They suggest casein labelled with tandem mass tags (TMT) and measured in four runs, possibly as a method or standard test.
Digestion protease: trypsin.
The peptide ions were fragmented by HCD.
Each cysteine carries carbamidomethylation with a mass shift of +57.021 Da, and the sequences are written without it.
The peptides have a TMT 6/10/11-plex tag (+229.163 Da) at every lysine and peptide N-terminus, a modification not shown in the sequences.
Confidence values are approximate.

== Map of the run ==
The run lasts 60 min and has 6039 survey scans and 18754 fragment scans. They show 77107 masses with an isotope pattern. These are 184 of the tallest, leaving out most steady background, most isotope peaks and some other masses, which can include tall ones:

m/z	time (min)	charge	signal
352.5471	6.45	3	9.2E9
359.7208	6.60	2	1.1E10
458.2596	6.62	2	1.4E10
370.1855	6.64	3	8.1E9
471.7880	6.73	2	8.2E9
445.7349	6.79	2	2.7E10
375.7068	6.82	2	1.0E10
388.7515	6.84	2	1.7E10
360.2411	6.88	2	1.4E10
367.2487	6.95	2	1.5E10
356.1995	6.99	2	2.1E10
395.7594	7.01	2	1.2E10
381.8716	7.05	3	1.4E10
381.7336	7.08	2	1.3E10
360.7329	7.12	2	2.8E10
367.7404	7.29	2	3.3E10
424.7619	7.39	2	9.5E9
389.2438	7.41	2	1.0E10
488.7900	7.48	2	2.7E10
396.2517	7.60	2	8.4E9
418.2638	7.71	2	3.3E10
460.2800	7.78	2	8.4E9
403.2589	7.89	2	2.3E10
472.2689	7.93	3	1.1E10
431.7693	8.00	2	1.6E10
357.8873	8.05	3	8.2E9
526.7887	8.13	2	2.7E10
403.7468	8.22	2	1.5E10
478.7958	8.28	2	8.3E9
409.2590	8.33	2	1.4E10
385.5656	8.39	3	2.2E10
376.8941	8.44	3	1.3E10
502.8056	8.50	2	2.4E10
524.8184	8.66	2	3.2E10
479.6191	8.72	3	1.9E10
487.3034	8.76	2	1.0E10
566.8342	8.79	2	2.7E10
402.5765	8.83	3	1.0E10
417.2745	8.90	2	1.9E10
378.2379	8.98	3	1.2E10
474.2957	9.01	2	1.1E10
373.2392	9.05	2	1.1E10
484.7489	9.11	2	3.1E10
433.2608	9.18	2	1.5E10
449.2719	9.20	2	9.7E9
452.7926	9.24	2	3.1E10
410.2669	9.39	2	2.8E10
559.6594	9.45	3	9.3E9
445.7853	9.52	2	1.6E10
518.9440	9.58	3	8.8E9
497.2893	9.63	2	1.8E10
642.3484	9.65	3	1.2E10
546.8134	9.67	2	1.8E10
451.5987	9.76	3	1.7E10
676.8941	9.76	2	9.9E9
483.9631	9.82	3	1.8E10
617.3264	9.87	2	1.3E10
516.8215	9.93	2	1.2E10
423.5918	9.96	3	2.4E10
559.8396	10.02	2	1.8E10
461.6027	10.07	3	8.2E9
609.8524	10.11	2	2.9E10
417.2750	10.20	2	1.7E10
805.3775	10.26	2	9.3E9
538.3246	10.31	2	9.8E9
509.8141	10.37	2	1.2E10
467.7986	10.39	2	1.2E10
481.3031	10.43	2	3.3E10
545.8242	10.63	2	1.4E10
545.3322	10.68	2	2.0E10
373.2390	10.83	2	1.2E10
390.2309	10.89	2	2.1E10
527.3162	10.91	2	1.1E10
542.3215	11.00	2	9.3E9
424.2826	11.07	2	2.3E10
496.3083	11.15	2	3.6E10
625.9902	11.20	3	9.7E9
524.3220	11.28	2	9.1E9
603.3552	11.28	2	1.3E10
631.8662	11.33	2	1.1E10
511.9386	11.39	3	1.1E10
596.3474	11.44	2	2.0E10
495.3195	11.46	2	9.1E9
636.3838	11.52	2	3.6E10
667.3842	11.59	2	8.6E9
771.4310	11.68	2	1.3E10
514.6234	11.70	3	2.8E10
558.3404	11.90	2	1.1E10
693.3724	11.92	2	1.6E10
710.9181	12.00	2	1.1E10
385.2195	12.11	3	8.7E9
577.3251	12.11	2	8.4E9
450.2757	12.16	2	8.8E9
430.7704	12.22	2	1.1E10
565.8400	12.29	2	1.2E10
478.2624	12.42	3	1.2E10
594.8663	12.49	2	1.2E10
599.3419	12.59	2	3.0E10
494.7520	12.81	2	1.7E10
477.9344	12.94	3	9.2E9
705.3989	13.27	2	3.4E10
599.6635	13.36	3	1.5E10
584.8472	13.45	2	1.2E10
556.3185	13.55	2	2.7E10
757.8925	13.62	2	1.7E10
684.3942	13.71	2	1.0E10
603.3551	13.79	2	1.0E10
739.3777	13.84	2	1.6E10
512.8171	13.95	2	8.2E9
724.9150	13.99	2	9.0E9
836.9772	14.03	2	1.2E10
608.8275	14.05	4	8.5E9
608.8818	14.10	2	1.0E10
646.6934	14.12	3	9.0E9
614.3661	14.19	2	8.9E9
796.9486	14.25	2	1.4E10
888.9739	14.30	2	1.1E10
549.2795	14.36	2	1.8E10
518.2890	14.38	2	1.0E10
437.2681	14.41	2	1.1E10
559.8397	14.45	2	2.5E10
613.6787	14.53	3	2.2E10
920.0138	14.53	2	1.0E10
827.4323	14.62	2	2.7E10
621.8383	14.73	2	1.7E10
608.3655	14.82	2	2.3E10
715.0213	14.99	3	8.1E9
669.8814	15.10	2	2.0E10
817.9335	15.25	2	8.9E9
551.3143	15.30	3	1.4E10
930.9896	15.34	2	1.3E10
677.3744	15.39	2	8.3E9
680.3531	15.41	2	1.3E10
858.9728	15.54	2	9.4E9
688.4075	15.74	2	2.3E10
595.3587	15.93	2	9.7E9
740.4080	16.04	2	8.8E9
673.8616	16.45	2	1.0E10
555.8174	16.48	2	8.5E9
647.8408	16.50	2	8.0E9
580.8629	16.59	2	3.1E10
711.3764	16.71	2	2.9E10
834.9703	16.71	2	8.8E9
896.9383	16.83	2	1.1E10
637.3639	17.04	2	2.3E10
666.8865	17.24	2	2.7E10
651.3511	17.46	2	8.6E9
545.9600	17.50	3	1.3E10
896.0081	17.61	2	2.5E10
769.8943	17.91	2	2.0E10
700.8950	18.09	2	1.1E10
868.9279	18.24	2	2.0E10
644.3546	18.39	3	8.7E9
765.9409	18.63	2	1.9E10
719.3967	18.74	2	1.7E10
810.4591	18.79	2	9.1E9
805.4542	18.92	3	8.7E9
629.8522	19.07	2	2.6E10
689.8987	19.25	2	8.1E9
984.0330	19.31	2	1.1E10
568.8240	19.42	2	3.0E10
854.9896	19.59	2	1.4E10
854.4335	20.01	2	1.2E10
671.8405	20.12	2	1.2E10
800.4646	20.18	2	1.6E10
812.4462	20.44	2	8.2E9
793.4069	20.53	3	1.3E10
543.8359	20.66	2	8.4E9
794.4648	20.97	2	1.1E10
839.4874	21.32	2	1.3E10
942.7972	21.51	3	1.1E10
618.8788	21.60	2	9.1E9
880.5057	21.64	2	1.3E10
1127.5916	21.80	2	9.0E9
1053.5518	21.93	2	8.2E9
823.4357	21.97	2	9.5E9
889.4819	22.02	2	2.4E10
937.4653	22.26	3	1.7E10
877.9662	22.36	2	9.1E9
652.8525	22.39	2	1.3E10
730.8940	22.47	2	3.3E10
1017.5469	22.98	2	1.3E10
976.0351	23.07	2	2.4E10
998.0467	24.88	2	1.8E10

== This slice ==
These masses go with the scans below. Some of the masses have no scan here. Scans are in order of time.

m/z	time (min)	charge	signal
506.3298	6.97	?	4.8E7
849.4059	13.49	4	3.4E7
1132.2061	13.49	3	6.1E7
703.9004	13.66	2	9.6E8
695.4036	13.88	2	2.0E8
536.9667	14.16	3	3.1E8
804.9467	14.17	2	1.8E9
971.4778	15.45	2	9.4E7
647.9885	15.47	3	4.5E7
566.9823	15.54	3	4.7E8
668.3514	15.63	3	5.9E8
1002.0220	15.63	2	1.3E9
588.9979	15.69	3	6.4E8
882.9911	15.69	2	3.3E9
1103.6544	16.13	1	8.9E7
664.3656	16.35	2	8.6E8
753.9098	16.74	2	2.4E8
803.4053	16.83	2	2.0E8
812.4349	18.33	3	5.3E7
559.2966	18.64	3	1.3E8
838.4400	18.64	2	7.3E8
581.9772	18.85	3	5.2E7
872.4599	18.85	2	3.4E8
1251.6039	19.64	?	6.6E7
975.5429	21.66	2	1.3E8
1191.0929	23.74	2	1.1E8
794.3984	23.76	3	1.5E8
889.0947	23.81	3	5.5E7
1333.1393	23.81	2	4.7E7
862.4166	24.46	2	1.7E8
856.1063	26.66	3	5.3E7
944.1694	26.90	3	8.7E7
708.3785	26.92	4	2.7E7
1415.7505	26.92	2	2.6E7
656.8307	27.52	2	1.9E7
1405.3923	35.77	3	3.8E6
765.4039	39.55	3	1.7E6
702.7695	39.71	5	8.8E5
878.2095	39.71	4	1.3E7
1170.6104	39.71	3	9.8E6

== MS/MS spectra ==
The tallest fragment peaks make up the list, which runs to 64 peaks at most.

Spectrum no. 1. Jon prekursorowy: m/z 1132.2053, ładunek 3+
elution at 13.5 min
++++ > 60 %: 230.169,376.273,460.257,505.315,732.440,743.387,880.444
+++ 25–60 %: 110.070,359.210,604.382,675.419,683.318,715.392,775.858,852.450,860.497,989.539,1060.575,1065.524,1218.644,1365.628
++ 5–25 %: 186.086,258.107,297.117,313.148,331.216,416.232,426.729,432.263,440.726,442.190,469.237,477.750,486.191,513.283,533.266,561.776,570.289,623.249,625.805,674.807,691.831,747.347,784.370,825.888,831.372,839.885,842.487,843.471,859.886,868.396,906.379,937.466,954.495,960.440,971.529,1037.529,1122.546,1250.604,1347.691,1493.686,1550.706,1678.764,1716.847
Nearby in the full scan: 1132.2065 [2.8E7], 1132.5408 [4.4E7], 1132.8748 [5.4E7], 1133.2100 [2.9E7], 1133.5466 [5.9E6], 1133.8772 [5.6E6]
Annotation: 376.273 -> y1 +K; 505.315 -> y2 +E; 604.382 -> y3 +V; 675.419 -> y4 +A; 732.440 -> y5 +G; 860.497 -> y6 +Q; 989.539 -> y7 +E; 1060.575 -> y8 +A; 1218.644 -> y10 +SA; 1347.691 -> y11 +E; 1716.847 -> y15; 359.210 -> b1 +E; 460.257 -> b2 +T; 743.387 -> b4 +PW; 880.444 -> b5 +H; 440.726 -> b5^2+; 937.466 -> b6 +G; 469.237 -> b6^2+; 1065.524 -> b7 +Q; 533.266 -> b7^2+; 1122.546 -> b8 +G; 561.776 -> b8^2+; 1250.604 -> b9 +Q; 625.805 -> b9^2+; 1365.628 -> b10 +D; 683.318 -> b10^2+; 1493.686 -> b11 +Q; 747.347 -> b11^2+; 1550.706 -> b12 +G; 775.858 -> b12^2+; 1678.764 -> b13 +Q; 839.885 -> b13^2+; 868.396 -> b14^2+ +G; 960.440 -> b16^2+ +PS; 842.487 -> y6-18; 843.471 -> y6-17; 971.529 -> y7-18; 674.807 -> b10-17^2+; 831.372 -> b13-17^2+; 859.886 -> b14-17^2+; 331.216 -> a1; 432.263 -> a2; 715.392 -> a4; 852.450 -> a5; 1037.529 -> a7; 186.086 -> int. GQ; 258.107 -> int. QE; 313.148 -> int. PSQ; 442.190 -> int. PSQE; 110.070 -> imm(H); 230.169 -> tag ion
Putative IDs:
1) ETPWHGQGQDQGQGPSQESAAEQGAVEK [very high]

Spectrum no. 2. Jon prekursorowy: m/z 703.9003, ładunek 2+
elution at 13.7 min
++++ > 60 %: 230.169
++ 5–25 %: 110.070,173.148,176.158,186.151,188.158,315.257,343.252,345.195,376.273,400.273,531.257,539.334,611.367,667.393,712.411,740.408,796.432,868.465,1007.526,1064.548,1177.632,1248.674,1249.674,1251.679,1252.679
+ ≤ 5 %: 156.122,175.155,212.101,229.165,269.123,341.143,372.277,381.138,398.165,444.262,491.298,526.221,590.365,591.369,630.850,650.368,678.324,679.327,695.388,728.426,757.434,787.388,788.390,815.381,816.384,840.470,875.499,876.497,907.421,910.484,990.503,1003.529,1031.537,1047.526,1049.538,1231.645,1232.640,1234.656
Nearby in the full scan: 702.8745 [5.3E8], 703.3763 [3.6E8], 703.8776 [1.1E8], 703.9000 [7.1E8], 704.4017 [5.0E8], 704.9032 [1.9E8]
Annotation: 376.273 -> y1 +K; 539.334 -> y2 +Y; 667.393 -> y3 +Q; 796.432 -> y4 +E; 910.484 -> y5 +N; 1007.526 -> y6 +P; 1064.548 -> y7 +G; 343.252 -> b1 +L; 400.273 -> b2 +G; 611.367 -> b4 +PN; 740.408 -> b5 +E; 868.465 -> b6 +Q; 1031.537 -> b7 +Y; 650.368 -> y3-17; 990.503 -> y6-17; 1047.526 -> y7-17; 315.257 -> a1; 372.277 -> a2; 712.411 -> a5; 840.470 -> a6; 1003.529 -> a7; 695.388 -> parent-17^2+; 269.123 -> int. GPN; 341.143 -> int. PNE; 398.165 -> int. GPNE; 230.169 -> tag ion
Putative IDs:
1) LGPNEQYK [very high]

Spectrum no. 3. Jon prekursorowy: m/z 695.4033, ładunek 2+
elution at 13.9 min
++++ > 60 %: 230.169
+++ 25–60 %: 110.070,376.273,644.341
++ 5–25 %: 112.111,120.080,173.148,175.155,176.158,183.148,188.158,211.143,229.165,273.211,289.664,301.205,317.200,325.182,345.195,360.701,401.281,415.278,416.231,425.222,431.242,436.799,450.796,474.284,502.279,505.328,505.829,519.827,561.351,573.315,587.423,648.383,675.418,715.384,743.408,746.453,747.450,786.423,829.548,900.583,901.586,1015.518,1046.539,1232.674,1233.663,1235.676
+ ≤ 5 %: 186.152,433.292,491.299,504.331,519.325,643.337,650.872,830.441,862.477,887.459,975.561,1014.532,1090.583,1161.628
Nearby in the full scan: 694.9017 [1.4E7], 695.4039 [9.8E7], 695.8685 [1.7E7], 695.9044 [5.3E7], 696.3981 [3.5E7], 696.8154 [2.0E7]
Annotation: 376.273 -> y1 +K; 491.299 -> y2 +D; 675.418 -> y4 +AL; 746.453 -> y5 +A; 317.200 -> b1 +S; 431.242 -> b2 +N; 502.279 -> b3 +A; 573.315 -> b4 +A; 715.384 -> b6 +AA; 786.423 -> b7 +A; 1014.532 -> b9 +LD; 474.284 -> a3; 230.169 -> tag ion
Putative IDs:
1) SNAAAAALDK [very high]

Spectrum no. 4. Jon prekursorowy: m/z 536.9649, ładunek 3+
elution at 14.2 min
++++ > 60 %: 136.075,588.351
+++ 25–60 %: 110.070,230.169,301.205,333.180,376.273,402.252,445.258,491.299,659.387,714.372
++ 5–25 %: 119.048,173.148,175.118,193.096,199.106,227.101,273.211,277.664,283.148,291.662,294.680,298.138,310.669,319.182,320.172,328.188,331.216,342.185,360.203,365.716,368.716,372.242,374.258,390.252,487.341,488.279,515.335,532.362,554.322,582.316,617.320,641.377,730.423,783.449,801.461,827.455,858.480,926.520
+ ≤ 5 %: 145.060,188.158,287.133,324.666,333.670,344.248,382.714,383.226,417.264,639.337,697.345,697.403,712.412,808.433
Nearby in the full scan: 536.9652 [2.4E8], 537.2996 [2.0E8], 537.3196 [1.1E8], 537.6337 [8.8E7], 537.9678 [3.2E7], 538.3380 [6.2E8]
Annotation: 175.118 -> y1 +R; 488.279 -> y4 +ALE; 617.320 -> y5 +E; 714.372 -> y6 +P; 827.455 -> y7 +L; 926.520 -> y8 +V; 331.216 -> b1 +T; 445.258 -> b2 +N; 582.316 -> b3 +H; 291.662 -> b3^2+; 342.185 -> b4^2+ +T; 287.133 -> y2-17; 697.345 -> y6-17; 283.148 -> b3-17^2+; 333.180 -> b4-18^2+; 333.670 -> b4-17^2+; 382.714 -> b5-18^2+; 417.264 -> a2; 554.322 -> a3; 298.138 -> int. PEA; 110.070 -> imm(H); 230.169 -> tag ion
Putative IDs:
1) TNHTVLPEALER [very high]

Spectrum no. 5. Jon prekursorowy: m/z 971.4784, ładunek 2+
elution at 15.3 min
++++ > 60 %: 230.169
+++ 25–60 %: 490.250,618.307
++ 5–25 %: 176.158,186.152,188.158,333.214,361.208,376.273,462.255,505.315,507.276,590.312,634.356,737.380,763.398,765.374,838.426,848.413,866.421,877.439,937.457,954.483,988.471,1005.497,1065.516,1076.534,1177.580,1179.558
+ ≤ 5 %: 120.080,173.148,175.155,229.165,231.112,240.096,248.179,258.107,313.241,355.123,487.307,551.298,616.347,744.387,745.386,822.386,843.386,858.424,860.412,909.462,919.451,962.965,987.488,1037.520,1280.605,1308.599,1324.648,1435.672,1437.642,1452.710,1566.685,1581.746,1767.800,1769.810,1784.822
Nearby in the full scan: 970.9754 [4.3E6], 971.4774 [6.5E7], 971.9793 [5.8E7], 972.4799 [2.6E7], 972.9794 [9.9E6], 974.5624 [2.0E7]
Annotation: 376.273 -> y1 +K; 505.315 -> y2 +E; 634.356 -> y3 +E; 763.398 -> y4 +E; 877.439 -> y5 +N; 1005.497 -> y6 +Q; 1076.534 -> y7 +A; 1177.580 -> y8 +T; 1324.648 -> y9 +F; 1452.710 -> y10 +Q; 1581.746 -> y11 +E; 361.208 -> b1 +M; 490.250 -> b2 +E; 618.307 -> b3 +Q; 765.374 -> b4 +F; 866.421 -> b5 +T; 937.457 -> b6 +A; 1065.516 -> b7 +Q; 1179.558 -> b8 +N; 1308.599 -> b9 +E; 1437.642 -> b10 +E; 1566.685 -> b11 +E; 487.307 -> y2-18; 616.347 -> y3-18; 745.386 -> y4-18; 860.412 -> y5-17; 987.488 -> y6-18; 988.471 -> y6-17; 1435.672 -> y10-17; 848.413 -> b5-18; 919.451 -> b6-18; 333.214 -> a1; 462.255 -> a2; 590.312 -> a3; 737.380 -> a4; 838.426 -> a5; 909.462 -> a6; 1037.520 -> a7; 1280.605 -> a9; 962.965 -> parent-17^2+; 240.096 -> int. EQ-18; 258.107 -> int. EQ; 120.080 -> imm(F); 230.169 -> tag ion
Putative IDs:
1) MEQFTAQNEEEK [very high]

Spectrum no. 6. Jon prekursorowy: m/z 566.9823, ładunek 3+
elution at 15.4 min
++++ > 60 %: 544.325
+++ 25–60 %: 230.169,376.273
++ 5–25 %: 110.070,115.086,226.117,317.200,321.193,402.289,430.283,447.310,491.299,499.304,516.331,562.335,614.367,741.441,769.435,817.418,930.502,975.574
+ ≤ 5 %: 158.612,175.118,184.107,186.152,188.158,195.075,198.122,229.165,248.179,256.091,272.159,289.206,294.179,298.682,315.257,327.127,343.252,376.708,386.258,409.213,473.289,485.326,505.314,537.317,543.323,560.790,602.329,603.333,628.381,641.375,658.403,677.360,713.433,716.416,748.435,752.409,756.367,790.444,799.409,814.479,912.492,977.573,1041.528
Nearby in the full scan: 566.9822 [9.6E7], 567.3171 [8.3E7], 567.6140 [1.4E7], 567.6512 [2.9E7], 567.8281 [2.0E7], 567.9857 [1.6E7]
Annotation: nothing assigned
Putative IDs: none found

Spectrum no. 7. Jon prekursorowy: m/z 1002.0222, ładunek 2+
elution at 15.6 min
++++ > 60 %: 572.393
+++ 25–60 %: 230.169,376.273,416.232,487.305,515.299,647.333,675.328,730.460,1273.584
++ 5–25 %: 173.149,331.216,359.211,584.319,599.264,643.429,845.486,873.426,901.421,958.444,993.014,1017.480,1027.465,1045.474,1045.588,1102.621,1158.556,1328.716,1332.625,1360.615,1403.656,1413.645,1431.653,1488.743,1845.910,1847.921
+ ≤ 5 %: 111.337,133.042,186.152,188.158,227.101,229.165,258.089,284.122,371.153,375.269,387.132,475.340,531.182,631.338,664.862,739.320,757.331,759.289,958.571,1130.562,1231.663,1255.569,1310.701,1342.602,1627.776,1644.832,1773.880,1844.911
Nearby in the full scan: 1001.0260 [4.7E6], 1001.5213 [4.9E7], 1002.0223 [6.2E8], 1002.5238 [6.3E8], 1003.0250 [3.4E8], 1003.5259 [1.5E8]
Annotation: 376.273 -> y1 +K; 475.340 -> y2 +V; 572.393 -> y3 +P; 643.429 -> y4 +A; 730.460 -> y5 +S; 845.486 -> y6 +D; 958.571 -> y7 +I; 1102.621 -> y9 +GS; 1231.663 -> y10 +E; 1328.716 -> y11 +P; 664.862 -> y11^2+; 1488.743 -> y12 +C; 1644.832 -> y14 +GV; 359.211 -> b1 +E; 416.232 -> b2 +G; 515.299 -> b3 +V; 675.328 -> b4 +C; 901.421 -> b6 +PE; 958.444 -> b7 +G; 1045.474 -> b8 +S; 1158.556 -> b9 +I; 1273.584 -> b10 +D; 1360.615 -> b11 +S; 1431.653 -> b12 +A; 1627.776 -> b14 +PV; 1310.701 -> y11-18; 1027.465 -> b8-18; 1255.569 -> b10-18; 1342.602 -> b11-18; 1413.645 -> b12-18; 331.216 -> a1; 487.305 -> a3; 647.333 -> a4; 873.426 -> a6; 1017.480 -> a8; 1130.562 -> a9; 1332.625 -> a11; 1403.656 -> a12; 993.014 -> parent-18^2+; 227.101 -> int. PE; 258.089 -> int. CP; 284.122 -> int. PEG; 371.153 -> int. PEGS; 387.132 -> int. CPE; 599.264 -> int. PEGSID; 133.042 -> imm(C(cam)); 230.169 -> tag ion
Putative IDs:
1) EGVCPEGSIDSAPVK [very high]

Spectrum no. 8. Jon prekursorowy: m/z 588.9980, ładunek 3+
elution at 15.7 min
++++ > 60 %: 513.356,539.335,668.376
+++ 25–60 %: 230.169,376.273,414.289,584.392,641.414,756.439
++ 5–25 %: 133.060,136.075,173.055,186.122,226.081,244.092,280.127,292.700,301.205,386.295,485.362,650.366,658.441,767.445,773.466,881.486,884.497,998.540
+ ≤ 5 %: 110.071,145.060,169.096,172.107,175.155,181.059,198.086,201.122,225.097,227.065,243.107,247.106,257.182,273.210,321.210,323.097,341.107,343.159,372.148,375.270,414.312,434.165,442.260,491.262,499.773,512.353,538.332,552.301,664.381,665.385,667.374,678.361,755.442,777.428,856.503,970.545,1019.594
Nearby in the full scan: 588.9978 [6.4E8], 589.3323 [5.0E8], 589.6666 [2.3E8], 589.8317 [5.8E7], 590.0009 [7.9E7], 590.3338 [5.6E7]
Annotation: 376.273 -> y1 +K; 539.335 -> y2 +Y; 668.376 -> y3 +E; 767.445 -> y4 +V; 881.486 -> y5 +N; 301.205 -> b1 +A; 414.289 -> b2 +I; 513.356 -> b3 +V; 584.392 -> b4 +A; 641.414 -> b5 +G; 756.439 -> b6 +D; 884.497 -> b7 +Q; 998.540 -> b8 +N; 650.366 -> y3-18; 273.210 -> a1; 386.295 -> a2; 485.362 -> a3; 856.503 -> a7; 970.545 -> a8; 145.060 -> int. GD-28; 173.055 -> int. GD; 243.107 -> int. QN; 244.092 -> int. DQ; 343.159 -> int. NVE; 372.148 -> int. AGDQ; 136.075 -> imm(Y); 230.169 -> tag ion
Putative IDs:
1) AIVAGDQNVEYK [very high]

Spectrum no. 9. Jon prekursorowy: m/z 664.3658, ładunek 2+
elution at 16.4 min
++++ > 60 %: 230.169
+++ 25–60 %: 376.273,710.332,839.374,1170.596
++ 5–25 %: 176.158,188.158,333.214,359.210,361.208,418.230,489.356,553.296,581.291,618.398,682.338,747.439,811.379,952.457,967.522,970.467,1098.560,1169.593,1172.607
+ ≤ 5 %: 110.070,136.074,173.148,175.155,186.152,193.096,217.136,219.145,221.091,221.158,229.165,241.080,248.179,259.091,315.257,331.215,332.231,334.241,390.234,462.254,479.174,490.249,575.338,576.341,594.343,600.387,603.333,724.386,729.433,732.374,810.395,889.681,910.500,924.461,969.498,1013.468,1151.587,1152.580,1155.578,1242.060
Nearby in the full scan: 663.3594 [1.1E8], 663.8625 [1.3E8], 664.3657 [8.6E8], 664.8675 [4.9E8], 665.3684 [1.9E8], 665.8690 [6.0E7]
Annotation: 376.273 -> y1 +K; 489.356 -> y2 +L; 618.398 -> y3 +E; 747.439 -> y4 +E; 910.500 -> y5 +Y; 967.522 -> y6 +G; 361.208 -> b1 +M; 418.230 -> b2 +G; 581.291 -> b3 +Y; 710.332 -> b4 +E; 839.374 -> b5 +E; 952.457 -> b6 +L; 600.387 -> y3-18; 729.433 -> y4-18; 333.214 -> a1; 390.234 -> a2; 553.296 -> a3; 682.338 -> a4; 811.379 -> a5; 924.461 -> a6; 479.174 -> int. GYEE; 136.074 -> imm(Y); 230.169 -> tag ion
Putative IDs:
1) MGYEELK [very high]

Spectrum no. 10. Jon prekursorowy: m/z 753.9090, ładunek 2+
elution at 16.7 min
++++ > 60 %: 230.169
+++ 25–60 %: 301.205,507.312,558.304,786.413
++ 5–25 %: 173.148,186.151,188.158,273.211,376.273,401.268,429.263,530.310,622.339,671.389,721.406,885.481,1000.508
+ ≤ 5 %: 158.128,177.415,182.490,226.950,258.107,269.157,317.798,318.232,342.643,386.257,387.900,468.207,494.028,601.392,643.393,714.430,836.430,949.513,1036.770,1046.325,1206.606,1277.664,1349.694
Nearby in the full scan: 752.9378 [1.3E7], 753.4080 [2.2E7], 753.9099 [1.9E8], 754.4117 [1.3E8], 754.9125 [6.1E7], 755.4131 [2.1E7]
Annotation: 376.273 -> y1 +K; 507.312 -> y2 +M; 622.339 -> y3 +D; 721.406 -> y4 +V; 836.430 -> y5 +D; 949.513 -> y6 +L; 1206.606 -> y8 +QE; 301.205 -> b1 +A; 429.263 -> b2 +Q; 558.304 -> b3 +E; 671.389 -> b4 +L; 786.413 -> b5 +D; 885.481 -> b6 +V; 1000.508 -> b7 +D; 273.211 -> a1; 401.268 -> a2; 530.310 -> a3; 643.393 -> a4; 258.107 -> int. QE; 230.169 -> tag ion
Putative IDs:
1) AQELDVDMK [very high]

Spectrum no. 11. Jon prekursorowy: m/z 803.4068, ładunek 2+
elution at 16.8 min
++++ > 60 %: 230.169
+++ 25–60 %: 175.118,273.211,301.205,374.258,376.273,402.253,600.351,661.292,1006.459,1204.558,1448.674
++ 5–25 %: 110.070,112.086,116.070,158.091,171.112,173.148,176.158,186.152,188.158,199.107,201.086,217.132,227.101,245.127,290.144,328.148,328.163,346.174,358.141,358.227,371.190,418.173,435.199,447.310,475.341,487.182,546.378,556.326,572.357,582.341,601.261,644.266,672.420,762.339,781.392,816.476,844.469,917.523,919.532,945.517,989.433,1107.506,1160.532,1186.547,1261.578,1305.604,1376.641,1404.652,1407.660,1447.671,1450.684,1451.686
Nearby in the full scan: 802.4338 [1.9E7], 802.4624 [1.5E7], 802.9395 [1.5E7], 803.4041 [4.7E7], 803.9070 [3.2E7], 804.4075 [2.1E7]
Annotation: 175.118 -> y1 +R; 435.199 -> y3 +ME; 661.292 -> y5 +PE; 762.339 -> y6 +T; 1006.459 -> y8 +PF; 1107.506 -> y9 +T; 1204.558 -> y10 +P; 1305.604 -> y11 +T; 301.205 -> b1 +A; 402.253 -> b2 +T; 600.351 -> b4 +PT; 844.469 -> b6 +PF; 945.517 -> b7 +T; 158.091 -> y1-17; 418.173 -> y3-17; 644.266 -> y5-17; 989.433 -> y8-17; 1186.547 -> y10-18; 582.341 -> b4-18; 273.211 -> a1; 374.258 -> a2; 572.357 -> a4; 816.476 -> a6; 917.523 -> a7; 171.112 -> int. TP-28; 199.107 -> int. TP; 217.132 -> int. PF-28; 227.101 -> int. PE; 245.127 -> int. PF; 328.148 -> int. TPE; 328.163 -> int. TPF-18; 346.174 -> int. TPF; 358.141 -> int. PEM; 487.182 -> int. PEME; 112.086 -> imm(R-17); 230.169 -> tag ion
Putative IDs:
1) ATPTPFTPEMER [very high]

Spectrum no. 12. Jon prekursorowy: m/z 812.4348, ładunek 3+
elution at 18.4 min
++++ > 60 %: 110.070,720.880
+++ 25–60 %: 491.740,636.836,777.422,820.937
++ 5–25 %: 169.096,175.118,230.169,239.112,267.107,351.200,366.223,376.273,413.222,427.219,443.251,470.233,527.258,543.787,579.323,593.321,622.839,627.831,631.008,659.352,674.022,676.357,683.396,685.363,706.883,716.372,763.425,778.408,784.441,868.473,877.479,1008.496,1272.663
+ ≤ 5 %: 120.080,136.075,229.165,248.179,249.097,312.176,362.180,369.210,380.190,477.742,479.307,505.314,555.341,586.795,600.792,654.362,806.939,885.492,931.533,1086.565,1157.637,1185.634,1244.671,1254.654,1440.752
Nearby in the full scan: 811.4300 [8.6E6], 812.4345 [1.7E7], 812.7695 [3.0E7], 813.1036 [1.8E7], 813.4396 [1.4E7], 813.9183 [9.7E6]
Annotation: 885.492 -> b6; 443.251 -> b6^2+; 1086.565 -> b8 +SN; 543.787 -> b8^2+; 1185.634 -> b9 +V; 593.321 -> b9^2+; 1272.663 -> b10 +S; 636.836 -> b10^2+; 685.363 -> b11^2+ +P; 1440.752 -> b12 +A; 720.880 -> b12^2+; 777.422 -> b13^2+ +I; 820.937 -> b14^2+ +S; 877.479 -> b15^2+ +I; 555.341 -> b3-17; 868.473 -> b6-17; 1254.654 -> b10-18; 627.831 -> b10-18^2+; 676.357 -> b11-18^2+; 1157.637 -> a9; 1244.671 -> a10; 169.096 -> int. PA; 239.112 -> int. HE-28; 249.097 -> int. HE-18; 267.107 -> int. HE; 362.180 -> int. IHE-18; 369.210 -> int. SPAI; 380.190 -> int. IHE; 470.233 -> int. RPTD; 110.070 -> imm(H); 230.169 -> tag ion
Putative IDs:
1) SVRPTDSNVSPAISIHEIGAVG [high]

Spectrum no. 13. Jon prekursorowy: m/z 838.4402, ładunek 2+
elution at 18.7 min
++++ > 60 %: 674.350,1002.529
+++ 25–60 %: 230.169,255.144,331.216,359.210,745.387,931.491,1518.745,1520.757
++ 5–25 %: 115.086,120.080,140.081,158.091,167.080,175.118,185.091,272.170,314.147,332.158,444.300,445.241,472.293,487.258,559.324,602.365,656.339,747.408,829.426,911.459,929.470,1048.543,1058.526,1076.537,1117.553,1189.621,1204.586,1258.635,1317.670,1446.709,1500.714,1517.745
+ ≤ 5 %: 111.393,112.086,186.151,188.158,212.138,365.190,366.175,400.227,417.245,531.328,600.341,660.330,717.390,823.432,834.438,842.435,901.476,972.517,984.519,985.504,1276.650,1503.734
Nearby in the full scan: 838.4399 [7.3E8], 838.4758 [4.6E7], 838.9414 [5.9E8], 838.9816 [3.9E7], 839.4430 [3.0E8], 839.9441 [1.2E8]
Annotation: 175.118 -> y1 +R; 272.170 -> y2 +P; 400.227 -> y3 +Q; 487.258 -> y4 +S; 600.341 -> y5 +I; 747.408 -> y6 +F; 834.438 -> y7 +S; 931.491 -> y8 +P; 1002.529 -> y9 +A; 1117.553 -> y10 +D; 1204.586 -> y11 +S; 1317.670 -> y12 +L; 359.210 -> b1 +E; 472.293 -> b2 +L; 559.324 -> b3 +S; 674.350 -> b4 +D; 745.387 -> b5 +A; 842.435 -> b6 +P; 929.470 -> b7 +S; 1076.537 -> b8 +F; 1189.621 -> b9 +I; 1276.650 -> b10 +S; 158.091 -> y1-17; 255.144 -> y2-17; 984.519 -> y9-18; 985.504 -> y9-17; 656.339 -> b4-18; 911.459 -> b7-18; 1058.526 -> b8-18; 1258.635 -> b10-18; 331.216 -> a1; 444.300 -> a2; 531.328 -> a3; 717.390 -> a5; 901.476 -> a7; 1048.543 -> a8; 167.080 -> int. PS-18; 185.091 -> int. PS; 314.147 -> int. PSF-18; 332.158 -> int. PSF; 445.241 -> int. PSFI; 660.330 -> int. PSFISQ; 112.086 -> imm(R-17); 120.080 -> imm(F); 230.169 -> tag ion
Putative IDs:
1) ELSDAPSFISQPR [very high]

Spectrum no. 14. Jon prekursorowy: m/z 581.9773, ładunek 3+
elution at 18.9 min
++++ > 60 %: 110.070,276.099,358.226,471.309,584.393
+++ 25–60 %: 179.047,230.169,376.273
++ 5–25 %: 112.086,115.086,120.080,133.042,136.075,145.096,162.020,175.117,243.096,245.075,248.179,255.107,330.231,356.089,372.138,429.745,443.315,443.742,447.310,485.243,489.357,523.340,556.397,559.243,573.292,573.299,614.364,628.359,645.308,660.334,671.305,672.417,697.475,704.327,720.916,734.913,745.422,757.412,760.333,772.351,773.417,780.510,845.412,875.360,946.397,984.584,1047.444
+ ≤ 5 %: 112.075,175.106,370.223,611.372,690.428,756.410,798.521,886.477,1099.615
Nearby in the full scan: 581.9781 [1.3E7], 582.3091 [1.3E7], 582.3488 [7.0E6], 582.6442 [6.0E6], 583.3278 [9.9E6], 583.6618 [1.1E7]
Annotation: 179.047 -> y1 +C; 276.099 -> y2 +P; 645.308 -> y5 +RVN; 760.333 -> y6 +D; 875.360 -> y7 +D; 946.397 -> y8 +A; 1047.444 -> y9 +T; 358.226 -> b1 +Q; 471.309 -> b2 +L; 584.393 -> b3 +L; 697.475 -> b4 +L; 798.521 -> b5 +T; 984.584 -> b7 +AD; 1099.615 -> b8 +D; 628.359 -> b9^2+ +R; 734.913 -> b11^2+ +VN; 780.510 -> b5-18; 330.231 -> a1; 443.315 -> a2; 556.397 -> a3; 485.243 -> int. DRVN; 112.086 -> imm(R-17); 133.042 -> imm(C(cam)); 230.169 -> tag ion
Putative IDs:
1) QLLLTADDRVNPC [very high]

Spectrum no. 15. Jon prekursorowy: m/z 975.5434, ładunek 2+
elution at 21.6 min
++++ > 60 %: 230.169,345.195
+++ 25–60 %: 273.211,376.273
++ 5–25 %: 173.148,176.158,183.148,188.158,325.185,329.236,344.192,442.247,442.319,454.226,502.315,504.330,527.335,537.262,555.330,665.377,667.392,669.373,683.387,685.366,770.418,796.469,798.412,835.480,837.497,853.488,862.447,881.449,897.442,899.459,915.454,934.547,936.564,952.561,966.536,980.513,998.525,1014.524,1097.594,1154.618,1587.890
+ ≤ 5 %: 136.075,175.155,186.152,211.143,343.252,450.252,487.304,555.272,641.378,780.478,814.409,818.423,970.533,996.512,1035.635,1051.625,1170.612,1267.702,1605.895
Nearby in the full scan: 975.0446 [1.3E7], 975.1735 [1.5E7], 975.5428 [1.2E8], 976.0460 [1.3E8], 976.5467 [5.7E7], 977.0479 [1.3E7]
Annotation: nothing assigned
Putative IDs: unknown

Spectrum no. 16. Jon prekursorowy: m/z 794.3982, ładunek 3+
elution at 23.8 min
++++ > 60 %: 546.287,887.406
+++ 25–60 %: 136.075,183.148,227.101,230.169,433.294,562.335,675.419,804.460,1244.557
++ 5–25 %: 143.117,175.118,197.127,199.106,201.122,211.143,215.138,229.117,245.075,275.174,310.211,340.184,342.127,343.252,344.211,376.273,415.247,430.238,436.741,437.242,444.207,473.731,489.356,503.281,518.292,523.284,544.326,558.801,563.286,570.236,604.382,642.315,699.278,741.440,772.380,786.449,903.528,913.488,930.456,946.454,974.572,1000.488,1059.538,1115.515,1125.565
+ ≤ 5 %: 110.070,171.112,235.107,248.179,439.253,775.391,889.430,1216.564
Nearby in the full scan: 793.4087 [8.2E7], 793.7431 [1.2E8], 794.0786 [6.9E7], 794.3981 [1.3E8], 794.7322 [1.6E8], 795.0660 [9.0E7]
Annotation: 376.273 -> y1 +K; 433.294 -> y2 +G; 562.335 -> y3 +E; 675.419 -> y4 +I; 804.460 -> y5 +E; 903.528 -> y6 +V; 974.572 -> y7 +A; 344.211 -> b1 +N; 415.247 -> b2 +A; 546.287 -> b3 +M; 772.380 -> b5 +PE; 887.406 -> b6 +D; 1000.488 -> b7 +I; 1115.515 -> b8 +D; 1244.557 -> b9 +E; 544.326 -> y3-18; 786.449 -> y5-18; 518.292 -> a3; 1216.564 -> a9; 143.117 -> int. AV-28; 171.112 -> int. AV; 199.106 -> int. PE-28; 201.122 -> int. DI-28; 227.101 -> int. PE; 229.117 -> int. DI; 235.107 -> int. YA; 245.075 -> int. ED; 342.127 -> int. PED; 570.236 -> int. PEDID; 699.278 -> int. PEDIDE; 136.075 -> imm(Y); 230.169 -> tag ion
Putative IDs:
1) NAMPEDIDEYAVEIEGK [very high]

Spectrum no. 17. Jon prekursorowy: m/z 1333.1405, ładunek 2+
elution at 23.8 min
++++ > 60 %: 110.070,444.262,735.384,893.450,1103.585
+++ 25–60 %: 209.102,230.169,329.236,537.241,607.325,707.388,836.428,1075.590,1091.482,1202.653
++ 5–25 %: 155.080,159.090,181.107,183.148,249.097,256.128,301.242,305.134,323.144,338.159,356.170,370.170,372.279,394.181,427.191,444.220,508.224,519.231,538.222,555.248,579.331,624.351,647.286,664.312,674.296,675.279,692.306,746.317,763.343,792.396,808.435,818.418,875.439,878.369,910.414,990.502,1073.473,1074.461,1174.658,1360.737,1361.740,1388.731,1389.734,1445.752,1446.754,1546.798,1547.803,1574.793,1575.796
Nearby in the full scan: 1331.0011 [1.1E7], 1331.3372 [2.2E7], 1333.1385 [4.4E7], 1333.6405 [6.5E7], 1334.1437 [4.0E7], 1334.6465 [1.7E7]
Annotation: 537.241 -> y4; 1091.482 -> y10; 329.236 -> b1 +V; 444.262 -> b2 +D; 607.325 -> b3 +Y; 735.384 -> b4 +Q; 836.428 -> b5 +T; 893.450 -> b6 +G; 990.502 -> b7 +P; 1103.585 -> b8 +I; 1202.653 -> b9 +V; 1388.731 -> b10 +W; 1445.752 -> b11 +G; 1574.793 -> b12 +E; 519.231 -> y4-18; 1073.473 -> y10-18; 1074.461 -> y10-17; 818.418 -> b5-18; 875.439 -> b6-18; 301.242 -> a1; 579.331 -> a3; 707.388 -> a4; 808.435 -> a5; 1075.590 -> a8; 1174.658 -> a9; 1360.737 -> a10; 1546.798 -> a12; 155.080 -> int. GP; 181.107 -> int. HA-28; 209.102 -> int. HA; 256.128 -> int. TGP; 323.144 -> int. GQH; 356.170 -> int. HAF; 370.170 -> int. PGTN; 394.181 -> int. GQHA; 427.191 -> int. PGTNG; 555.248 -> int. PGTNGQ; 110.070 -> imm(H); 159.090 -> imm(W); 230.169 -> tag ion; 1361.740 -> a10 M+1; 1389.734 -> b10 M+1; 1446.754 -> b11 M+1; 1547.803 -> a12 M+1; 1575.796 -> b12 M+1
Putative IDs:
1) VDYQTGPIVWGEPGTNGQHAFY [very high]

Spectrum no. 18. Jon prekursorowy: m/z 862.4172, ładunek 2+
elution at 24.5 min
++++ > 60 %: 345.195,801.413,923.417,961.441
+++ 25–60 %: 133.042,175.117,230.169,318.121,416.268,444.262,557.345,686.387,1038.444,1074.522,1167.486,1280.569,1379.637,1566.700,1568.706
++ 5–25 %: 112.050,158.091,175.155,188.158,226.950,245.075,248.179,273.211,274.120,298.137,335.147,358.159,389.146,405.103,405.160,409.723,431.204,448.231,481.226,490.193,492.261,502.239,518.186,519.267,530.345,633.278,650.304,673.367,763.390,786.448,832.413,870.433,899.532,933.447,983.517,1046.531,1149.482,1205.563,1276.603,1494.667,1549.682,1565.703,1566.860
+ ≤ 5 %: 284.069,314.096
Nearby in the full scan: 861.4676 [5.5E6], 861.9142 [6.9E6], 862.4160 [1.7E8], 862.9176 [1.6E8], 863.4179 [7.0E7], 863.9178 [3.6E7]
Annotation: 175.117 -> y1 +R; 335.147 -> y2 +C; 448.231 -> y3 +L; 519.267 -> y4 +A; 650.304 -> y5 +M; 763.390 -> y6 +L; 923.417 -> y7 +C; 1038.444 -> y8 +D; 1167.486 -> y9 +E; 1280.569 -> y10 +I; 1379.637 -> y11 +V; 345.195 -> b1 +D; 444.262 -> b2 +V; 557.345 -> b3 +I; 686.387 -> b4 +E; 801.413 -> b5 +D; 961.441 -> b6 +C; 1074.522 -> b7 +L; 1205.563 -> b8 +M; 1276.603 -> b9 +A; 158.091 -> y1-17; 318.121 -> y2-17; 431.204 -> y3-17; 502.239 -> y4-17; 633.278 -> y5-17; 1149.482 -> y9-18; 416.268 -> a2; 933.447 -> a6; 1046.531 -> a7; 245.075 -> int. ED; 274.120 -> int. CL; 358.159 -> int. IED; 389.146 -> int. DCL; 405.103 -> int. EDC; 405.160 -> int. CLM; 518.186 -> int. IEDC; 133.042 -> imm(C(cam)); 230.169 -> tag ion
Putative IDs:
1) DVIEDCLMALCR [very high]

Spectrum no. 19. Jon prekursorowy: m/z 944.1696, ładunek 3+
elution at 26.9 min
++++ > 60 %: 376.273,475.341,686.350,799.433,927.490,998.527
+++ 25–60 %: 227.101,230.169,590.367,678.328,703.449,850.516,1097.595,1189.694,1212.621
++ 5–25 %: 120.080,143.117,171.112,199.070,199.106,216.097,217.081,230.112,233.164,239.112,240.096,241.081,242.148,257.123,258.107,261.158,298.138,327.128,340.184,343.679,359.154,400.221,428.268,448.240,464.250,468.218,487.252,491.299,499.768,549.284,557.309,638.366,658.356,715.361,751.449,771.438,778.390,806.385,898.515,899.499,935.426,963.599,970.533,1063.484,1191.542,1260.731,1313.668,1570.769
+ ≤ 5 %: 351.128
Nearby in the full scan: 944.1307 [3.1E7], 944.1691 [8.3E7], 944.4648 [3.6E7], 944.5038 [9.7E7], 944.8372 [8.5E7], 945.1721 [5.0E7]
Annotation: 376.273 -> y1 +K; 475.341 -> y2 +V; 590.367 -> y3 +D; 703.449 -> y4 +L; 850.516 -> y5 +F; 963.599 -> y6 +I; 1189.694 -> y8 +PE; 1260.731 -> y9 +A; 428.268 -> b2 +PT; 557.309 -> b3 +E; 686.350 -> b4 +E; 799.433 -> b5 +I; 927.490 -> b6 +Q; 998.527 -> b7 +A; 1097.595 -> b8 +V; 1212.621 -> b9 +D; 1313.668 -> b10 +T; 1570.769 -> b12 +QE; 658.356 -> a4; 771.438 -> a5; 899.499 -> a6; 970.533 -> a7; 143.117 -> int. AV-28; 171.112 -> int. AV; 199.070 -> int. DT-18; 199.106 -> int. PE-28; 217.081 -> int. DT; 227.101 -> int. PE; 230.112 -> int. TQ; 233.164 -> int. IF-28; 240.096 -> int. QE-18; 242.148 -> int. IQ; 258.107 -> int. QE; 261.158 -> int. IF; 298.138 -> int. EAP; 340.184 -> int. PEI; 359.154 -> int. TQE; 487.252 -> int. PEIF; 715.361 -> int. PEIFLD; 120.080 -> imm(F); 230.169 -> tag ion
Putative IDs:
1) PTEEIQAVDTQEAPEIFLDVK [very high]

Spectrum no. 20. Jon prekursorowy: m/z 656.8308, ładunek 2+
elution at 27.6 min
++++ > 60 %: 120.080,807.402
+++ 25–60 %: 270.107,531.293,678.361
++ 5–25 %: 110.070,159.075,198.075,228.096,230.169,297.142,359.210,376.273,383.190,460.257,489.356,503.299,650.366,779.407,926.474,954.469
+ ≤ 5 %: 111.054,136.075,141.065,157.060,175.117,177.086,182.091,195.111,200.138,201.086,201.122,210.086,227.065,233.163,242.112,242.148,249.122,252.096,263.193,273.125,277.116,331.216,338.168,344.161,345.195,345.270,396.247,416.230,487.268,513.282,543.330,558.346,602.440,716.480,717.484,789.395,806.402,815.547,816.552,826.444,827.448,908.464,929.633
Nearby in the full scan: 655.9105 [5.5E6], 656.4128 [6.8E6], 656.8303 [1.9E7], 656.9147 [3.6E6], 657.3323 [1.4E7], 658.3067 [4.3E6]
Annotation: 159.075 -> y2 +S(-18.01)A; 359.210 -> b1 +E; 460.257 -> b2 +T; 531.293 -> b3 +A; 678.361 -> b4 +F; 807.402 -> b5 +E; 954.469 -> b6 +F; 141.065 -> y2-18; 228.096 -> y3-18; 513.282 -> b3-18; 789.395 -> b5-18; 331.216 -> a1; 503.299 -> a3; 650.366 -> a4; 779.407 -> a5; 926.474 -> a6; 157.060 -> int. SS(-18.01); 201.122 -> int. LS; 249.122 -> int. FE-28; 277.116 -> int. FE; 120.080 -> imm(F); 230.169 -> tag ion
Putative IDs:
1) ETAFEFLSS(-18.01)A [low]
2) ETAFEFLS(-18.01)SA [very low]
The peaks do not settle the modification site.

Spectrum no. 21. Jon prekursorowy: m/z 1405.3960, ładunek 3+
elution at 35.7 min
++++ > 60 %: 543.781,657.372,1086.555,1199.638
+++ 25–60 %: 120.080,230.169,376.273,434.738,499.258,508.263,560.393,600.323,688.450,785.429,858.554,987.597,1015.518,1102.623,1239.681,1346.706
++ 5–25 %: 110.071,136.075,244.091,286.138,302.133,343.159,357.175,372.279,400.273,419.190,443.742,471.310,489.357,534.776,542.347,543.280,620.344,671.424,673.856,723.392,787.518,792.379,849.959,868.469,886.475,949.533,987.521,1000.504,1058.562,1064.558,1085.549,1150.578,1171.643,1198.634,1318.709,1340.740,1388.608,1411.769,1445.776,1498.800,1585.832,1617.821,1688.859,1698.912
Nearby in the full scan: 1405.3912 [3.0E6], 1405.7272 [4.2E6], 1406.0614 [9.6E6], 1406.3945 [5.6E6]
Annotation: 376.273 -> y1 +K; 489.357 -> y2 +L; 560.393 -> y3 +A; 688.450 -> y4 +Q; 787.518 -> y5 +V; 858.554 -> y6 +A; 987.597 -> y7 +E; 1102.623 -> y8 +D; 1239.681 -> y9 +H; 620.344 -> y9^2+; 1340.740 -> y10 +T; 1411.769 -> y11 +A; 1498.800 -> y12 +S; 1585.832 -> y13 +S; 1698.912 -> y14 +L; 849.959 -> y14^2+; 1000.504 -> y17^2+ +GED; 1150.578 -> y20^2+ +SVN; 400.273 -> b2 +GL; 471.310 -> b3 +A; 542.347 -> b4 +A; 657.372 -> b5 +D; 785.429 -> b6 +Q; 886.475 -> b7 +T; 1015.518 -> b8 +E; 1086.555 -> b9 +A; 1199.638 -> b10 +L; 1346.706 -> b11 +F; 1445.776 -> b12 +V; 1617.821 -> b14 +GD; 1688.859 -> b15 +A; 671.424 -> y4-17; 868.469 -> b7-18; 372.279 -> a2; 987.521 -> a8; 1058.562 -> a9; 1171.643 -> a10; 1318.709 -> a11; 244.091 -> int. DQ; 302.133 -> int. TEA; 343.159 -> int. VGDA; 357.175 -> int. GDAI; 419.190 -> int. FVGD; 110.071 -> imm(H); 120.080 -> imm(F); 230.169 -> tag ion
Putative IDs:
1) GLAADQTEALFVGDAILSVNGEDLSSATHDEAVQALK [very high]

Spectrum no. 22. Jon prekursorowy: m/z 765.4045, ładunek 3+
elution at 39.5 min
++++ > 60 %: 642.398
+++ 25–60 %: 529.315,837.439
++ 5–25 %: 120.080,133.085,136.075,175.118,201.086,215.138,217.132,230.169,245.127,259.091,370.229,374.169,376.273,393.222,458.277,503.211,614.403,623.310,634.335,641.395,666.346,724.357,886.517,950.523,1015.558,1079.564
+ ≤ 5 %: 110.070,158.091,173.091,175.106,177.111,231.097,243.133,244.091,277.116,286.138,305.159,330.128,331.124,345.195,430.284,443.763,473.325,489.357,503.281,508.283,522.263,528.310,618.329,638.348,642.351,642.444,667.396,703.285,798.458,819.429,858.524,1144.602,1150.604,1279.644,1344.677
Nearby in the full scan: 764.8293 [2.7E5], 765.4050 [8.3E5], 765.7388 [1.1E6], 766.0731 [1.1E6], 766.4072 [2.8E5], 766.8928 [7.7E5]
Annotation: 175.118 -> y1 +R; 393.222 -> y3 +AF; 522.263 -> y4 +E; 623.310 -> y5 +T; 724.357 -> y6 +T; 837.439 -> y7 +L; 950.523 -> y8 +I; 1079.564 -> y9 +E; 1150.604 -> y10 +A; 1279.644 -> y11 +E; 345.195 -> b1 +D; 458.277 -> b2 +L; 529.315 -> b3 +A; 642.398 -> b4 +L; 886.517 -> b6 +PF; 1015.558 -> b7 +E; 1144.602 -> b8 +E; 1344.677 -> b10 +AE; 158.091 -> y1-17; 305.159 -> y2-17; 819.429 -> y7-18; 430.284 -> a2; 614.403 -> a4; 858.524 -> a6; 173.091 -> int. EA-28; 201.086 -> int. EA; 215.138 -> int. LT; 217.132 -> int. PF-28; 231.097 -> int. TE; 243.133 -> int. EI; 245.127 -> int. PF; 259.091 -> int. EE; 277.116 -> int. FE; 330.128 -> int. EEA; 374.169 -> int. PFE; 503.211 -> int. PFEE; 703.285 -> int. PFEEAE; 120.080 -> imm(F); 230.169 -> tag ion
Putative IDs:
1) DLALPFEEAEILTTEAFR [very high]

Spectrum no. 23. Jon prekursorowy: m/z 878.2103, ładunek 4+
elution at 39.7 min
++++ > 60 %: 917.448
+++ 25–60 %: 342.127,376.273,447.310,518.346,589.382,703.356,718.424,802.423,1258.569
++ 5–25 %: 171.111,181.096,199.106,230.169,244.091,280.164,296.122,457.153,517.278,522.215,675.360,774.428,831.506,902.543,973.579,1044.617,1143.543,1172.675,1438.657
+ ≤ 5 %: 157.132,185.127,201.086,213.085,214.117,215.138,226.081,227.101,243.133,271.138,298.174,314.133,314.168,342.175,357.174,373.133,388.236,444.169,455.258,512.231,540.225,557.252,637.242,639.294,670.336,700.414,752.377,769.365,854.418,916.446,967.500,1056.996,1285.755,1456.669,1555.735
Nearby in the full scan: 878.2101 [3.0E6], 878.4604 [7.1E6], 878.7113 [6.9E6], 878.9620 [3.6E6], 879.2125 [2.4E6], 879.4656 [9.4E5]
Annotation: 376.273 -> y1 +K; 447.310 -> y2 +A; 518.346 -> y3 +A; 589.382 -> y4 +A; 718.424 -> y5 +E; 831.506 -> y6 +I; 902.543 -> y7 +A; 973.579 -> y8 +A; 1044.617 -> y9 +A; 1172.675 -> y11 +GA; 1285.755 -> y12 +L; 388.236 -> b2 +GT; 517.278 -> b3 +E; 703.356 -> b4 +W; 802.423 -> b5 +V; 917.448 -> b6 +D; 1143.543 -> b8 +PE; 1258.569 -> b9 +D; 1456.669 -> b11 +PT; 1555.735 -> b12 +V; 700.414 -> y5-18; 1438.657 -> b11-18; 675.360 -> a4; 774.428 -> a5; 157.132 -> int. IA-28; 171.111 -> int. LG; 181.096 -> int. PT-18; 185.127 -> int. IA; 199.106 -> int. PT; 201.086 -> int. AE; 213.085 -> int. DP; 214.117 -> int. AAA; 215.138 -> int. EL-28; 226.081 -> int. EN-18; 227.101 -> int. PE; 243.133 -> int. EL; 244.091 -> int. EN; 271.138 -> int. GAAA; 280.164 -> int. PTV-18; 296.122 -> int. DPT-18; 298.174 -> int. PTV; 314.133 -> int. DPT; 314.168 -> int. IAE; 342.127 -> int. DPE; 357.174 -> int. NEL; 373.133 -> int. ENE; 444.169 -> int. AENE; 457.153 -> int. DPED; 540.225 -> int. PEDPT; 639.294 -> int. PEDPTV; 230.169 -> tag ion
Putative IDs:
1) GTEWVDPEDPTVIAENELLGAAAAIEAAAK [very high]

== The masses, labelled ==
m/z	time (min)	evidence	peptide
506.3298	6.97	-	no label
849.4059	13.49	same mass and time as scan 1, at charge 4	ETPWHGQGQDQGQGPSQESAAEQGAVEK
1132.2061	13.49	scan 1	ETPWHGQGQDQGQGPSQESAAEQGAVEK
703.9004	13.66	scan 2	LGPNEQYK
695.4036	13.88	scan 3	SNAAAAALDK
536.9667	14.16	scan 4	TNHTVLPEALER
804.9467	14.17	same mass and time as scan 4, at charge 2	TNHTVLPEALER
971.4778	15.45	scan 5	MEQFTAQNEEEK
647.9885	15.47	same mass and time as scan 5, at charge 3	MEQFTAQNEEEK
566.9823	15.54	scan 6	no label
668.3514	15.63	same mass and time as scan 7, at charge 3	EGVCPEGSIDSAPVK
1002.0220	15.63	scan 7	EGVCPEGSIDSAPVK
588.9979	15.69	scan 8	AIVAGDQNVEYK
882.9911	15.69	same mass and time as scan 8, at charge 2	AIVAGDQNVEYK
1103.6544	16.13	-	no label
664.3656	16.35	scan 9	MGYEELK
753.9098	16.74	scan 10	AQELDVDMK
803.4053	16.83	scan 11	ATPTPFTPEMER
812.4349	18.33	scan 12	SVRPTDSNVSPAISIHEIGAVG
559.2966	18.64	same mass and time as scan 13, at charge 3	ELSDAPSFISQPR
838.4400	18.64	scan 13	ELSDAPSFISQPR
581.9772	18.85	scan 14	QLLLTADDRVNPC
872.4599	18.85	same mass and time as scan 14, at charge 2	QLLLTADDRVNPC
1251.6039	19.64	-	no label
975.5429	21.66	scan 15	no label
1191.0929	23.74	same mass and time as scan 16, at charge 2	NAMPEDIDEYAVEIEGK
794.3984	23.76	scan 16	NAMPEDIDEYAVEIEGK
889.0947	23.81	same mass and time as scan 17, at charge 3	VDYQTGPIVWGEPGTNGQHAFY
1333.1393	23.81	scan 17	VDYQTGPIVWGEPGTNGQHAFY
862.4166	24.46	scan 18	DVIEDCLMALCR
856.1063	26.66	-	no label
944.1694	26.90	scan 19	PTEEIQAVDTQEAPEIFLDVK
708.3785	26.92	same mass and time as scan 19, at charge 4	PTEEIQAVDTQEAPEIFLDVK
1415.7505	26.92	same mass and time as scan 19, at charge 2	PTEEIQAVDTQEAPEIFLDVK
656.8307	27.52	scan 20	ETAFEFLSS(-18.01)A (site uncertain)
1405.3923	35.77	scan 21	GLAADQTEALFVGDAILSVNGEDLSSATHDEAVQALK
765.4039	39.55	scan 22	DLALPFEEAEILTTEAFR
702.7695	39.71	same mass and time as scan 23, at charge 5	GTEWVDPEDPTVIAENELLGAAAAIEAAAK
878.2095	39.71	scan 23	GTEWVDPEDPTVIAENELLGAAAAIEAAAK
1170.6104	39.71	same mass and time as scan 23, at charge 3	GTEWVDPEDPTVIAENELLGAAAAIEAAAK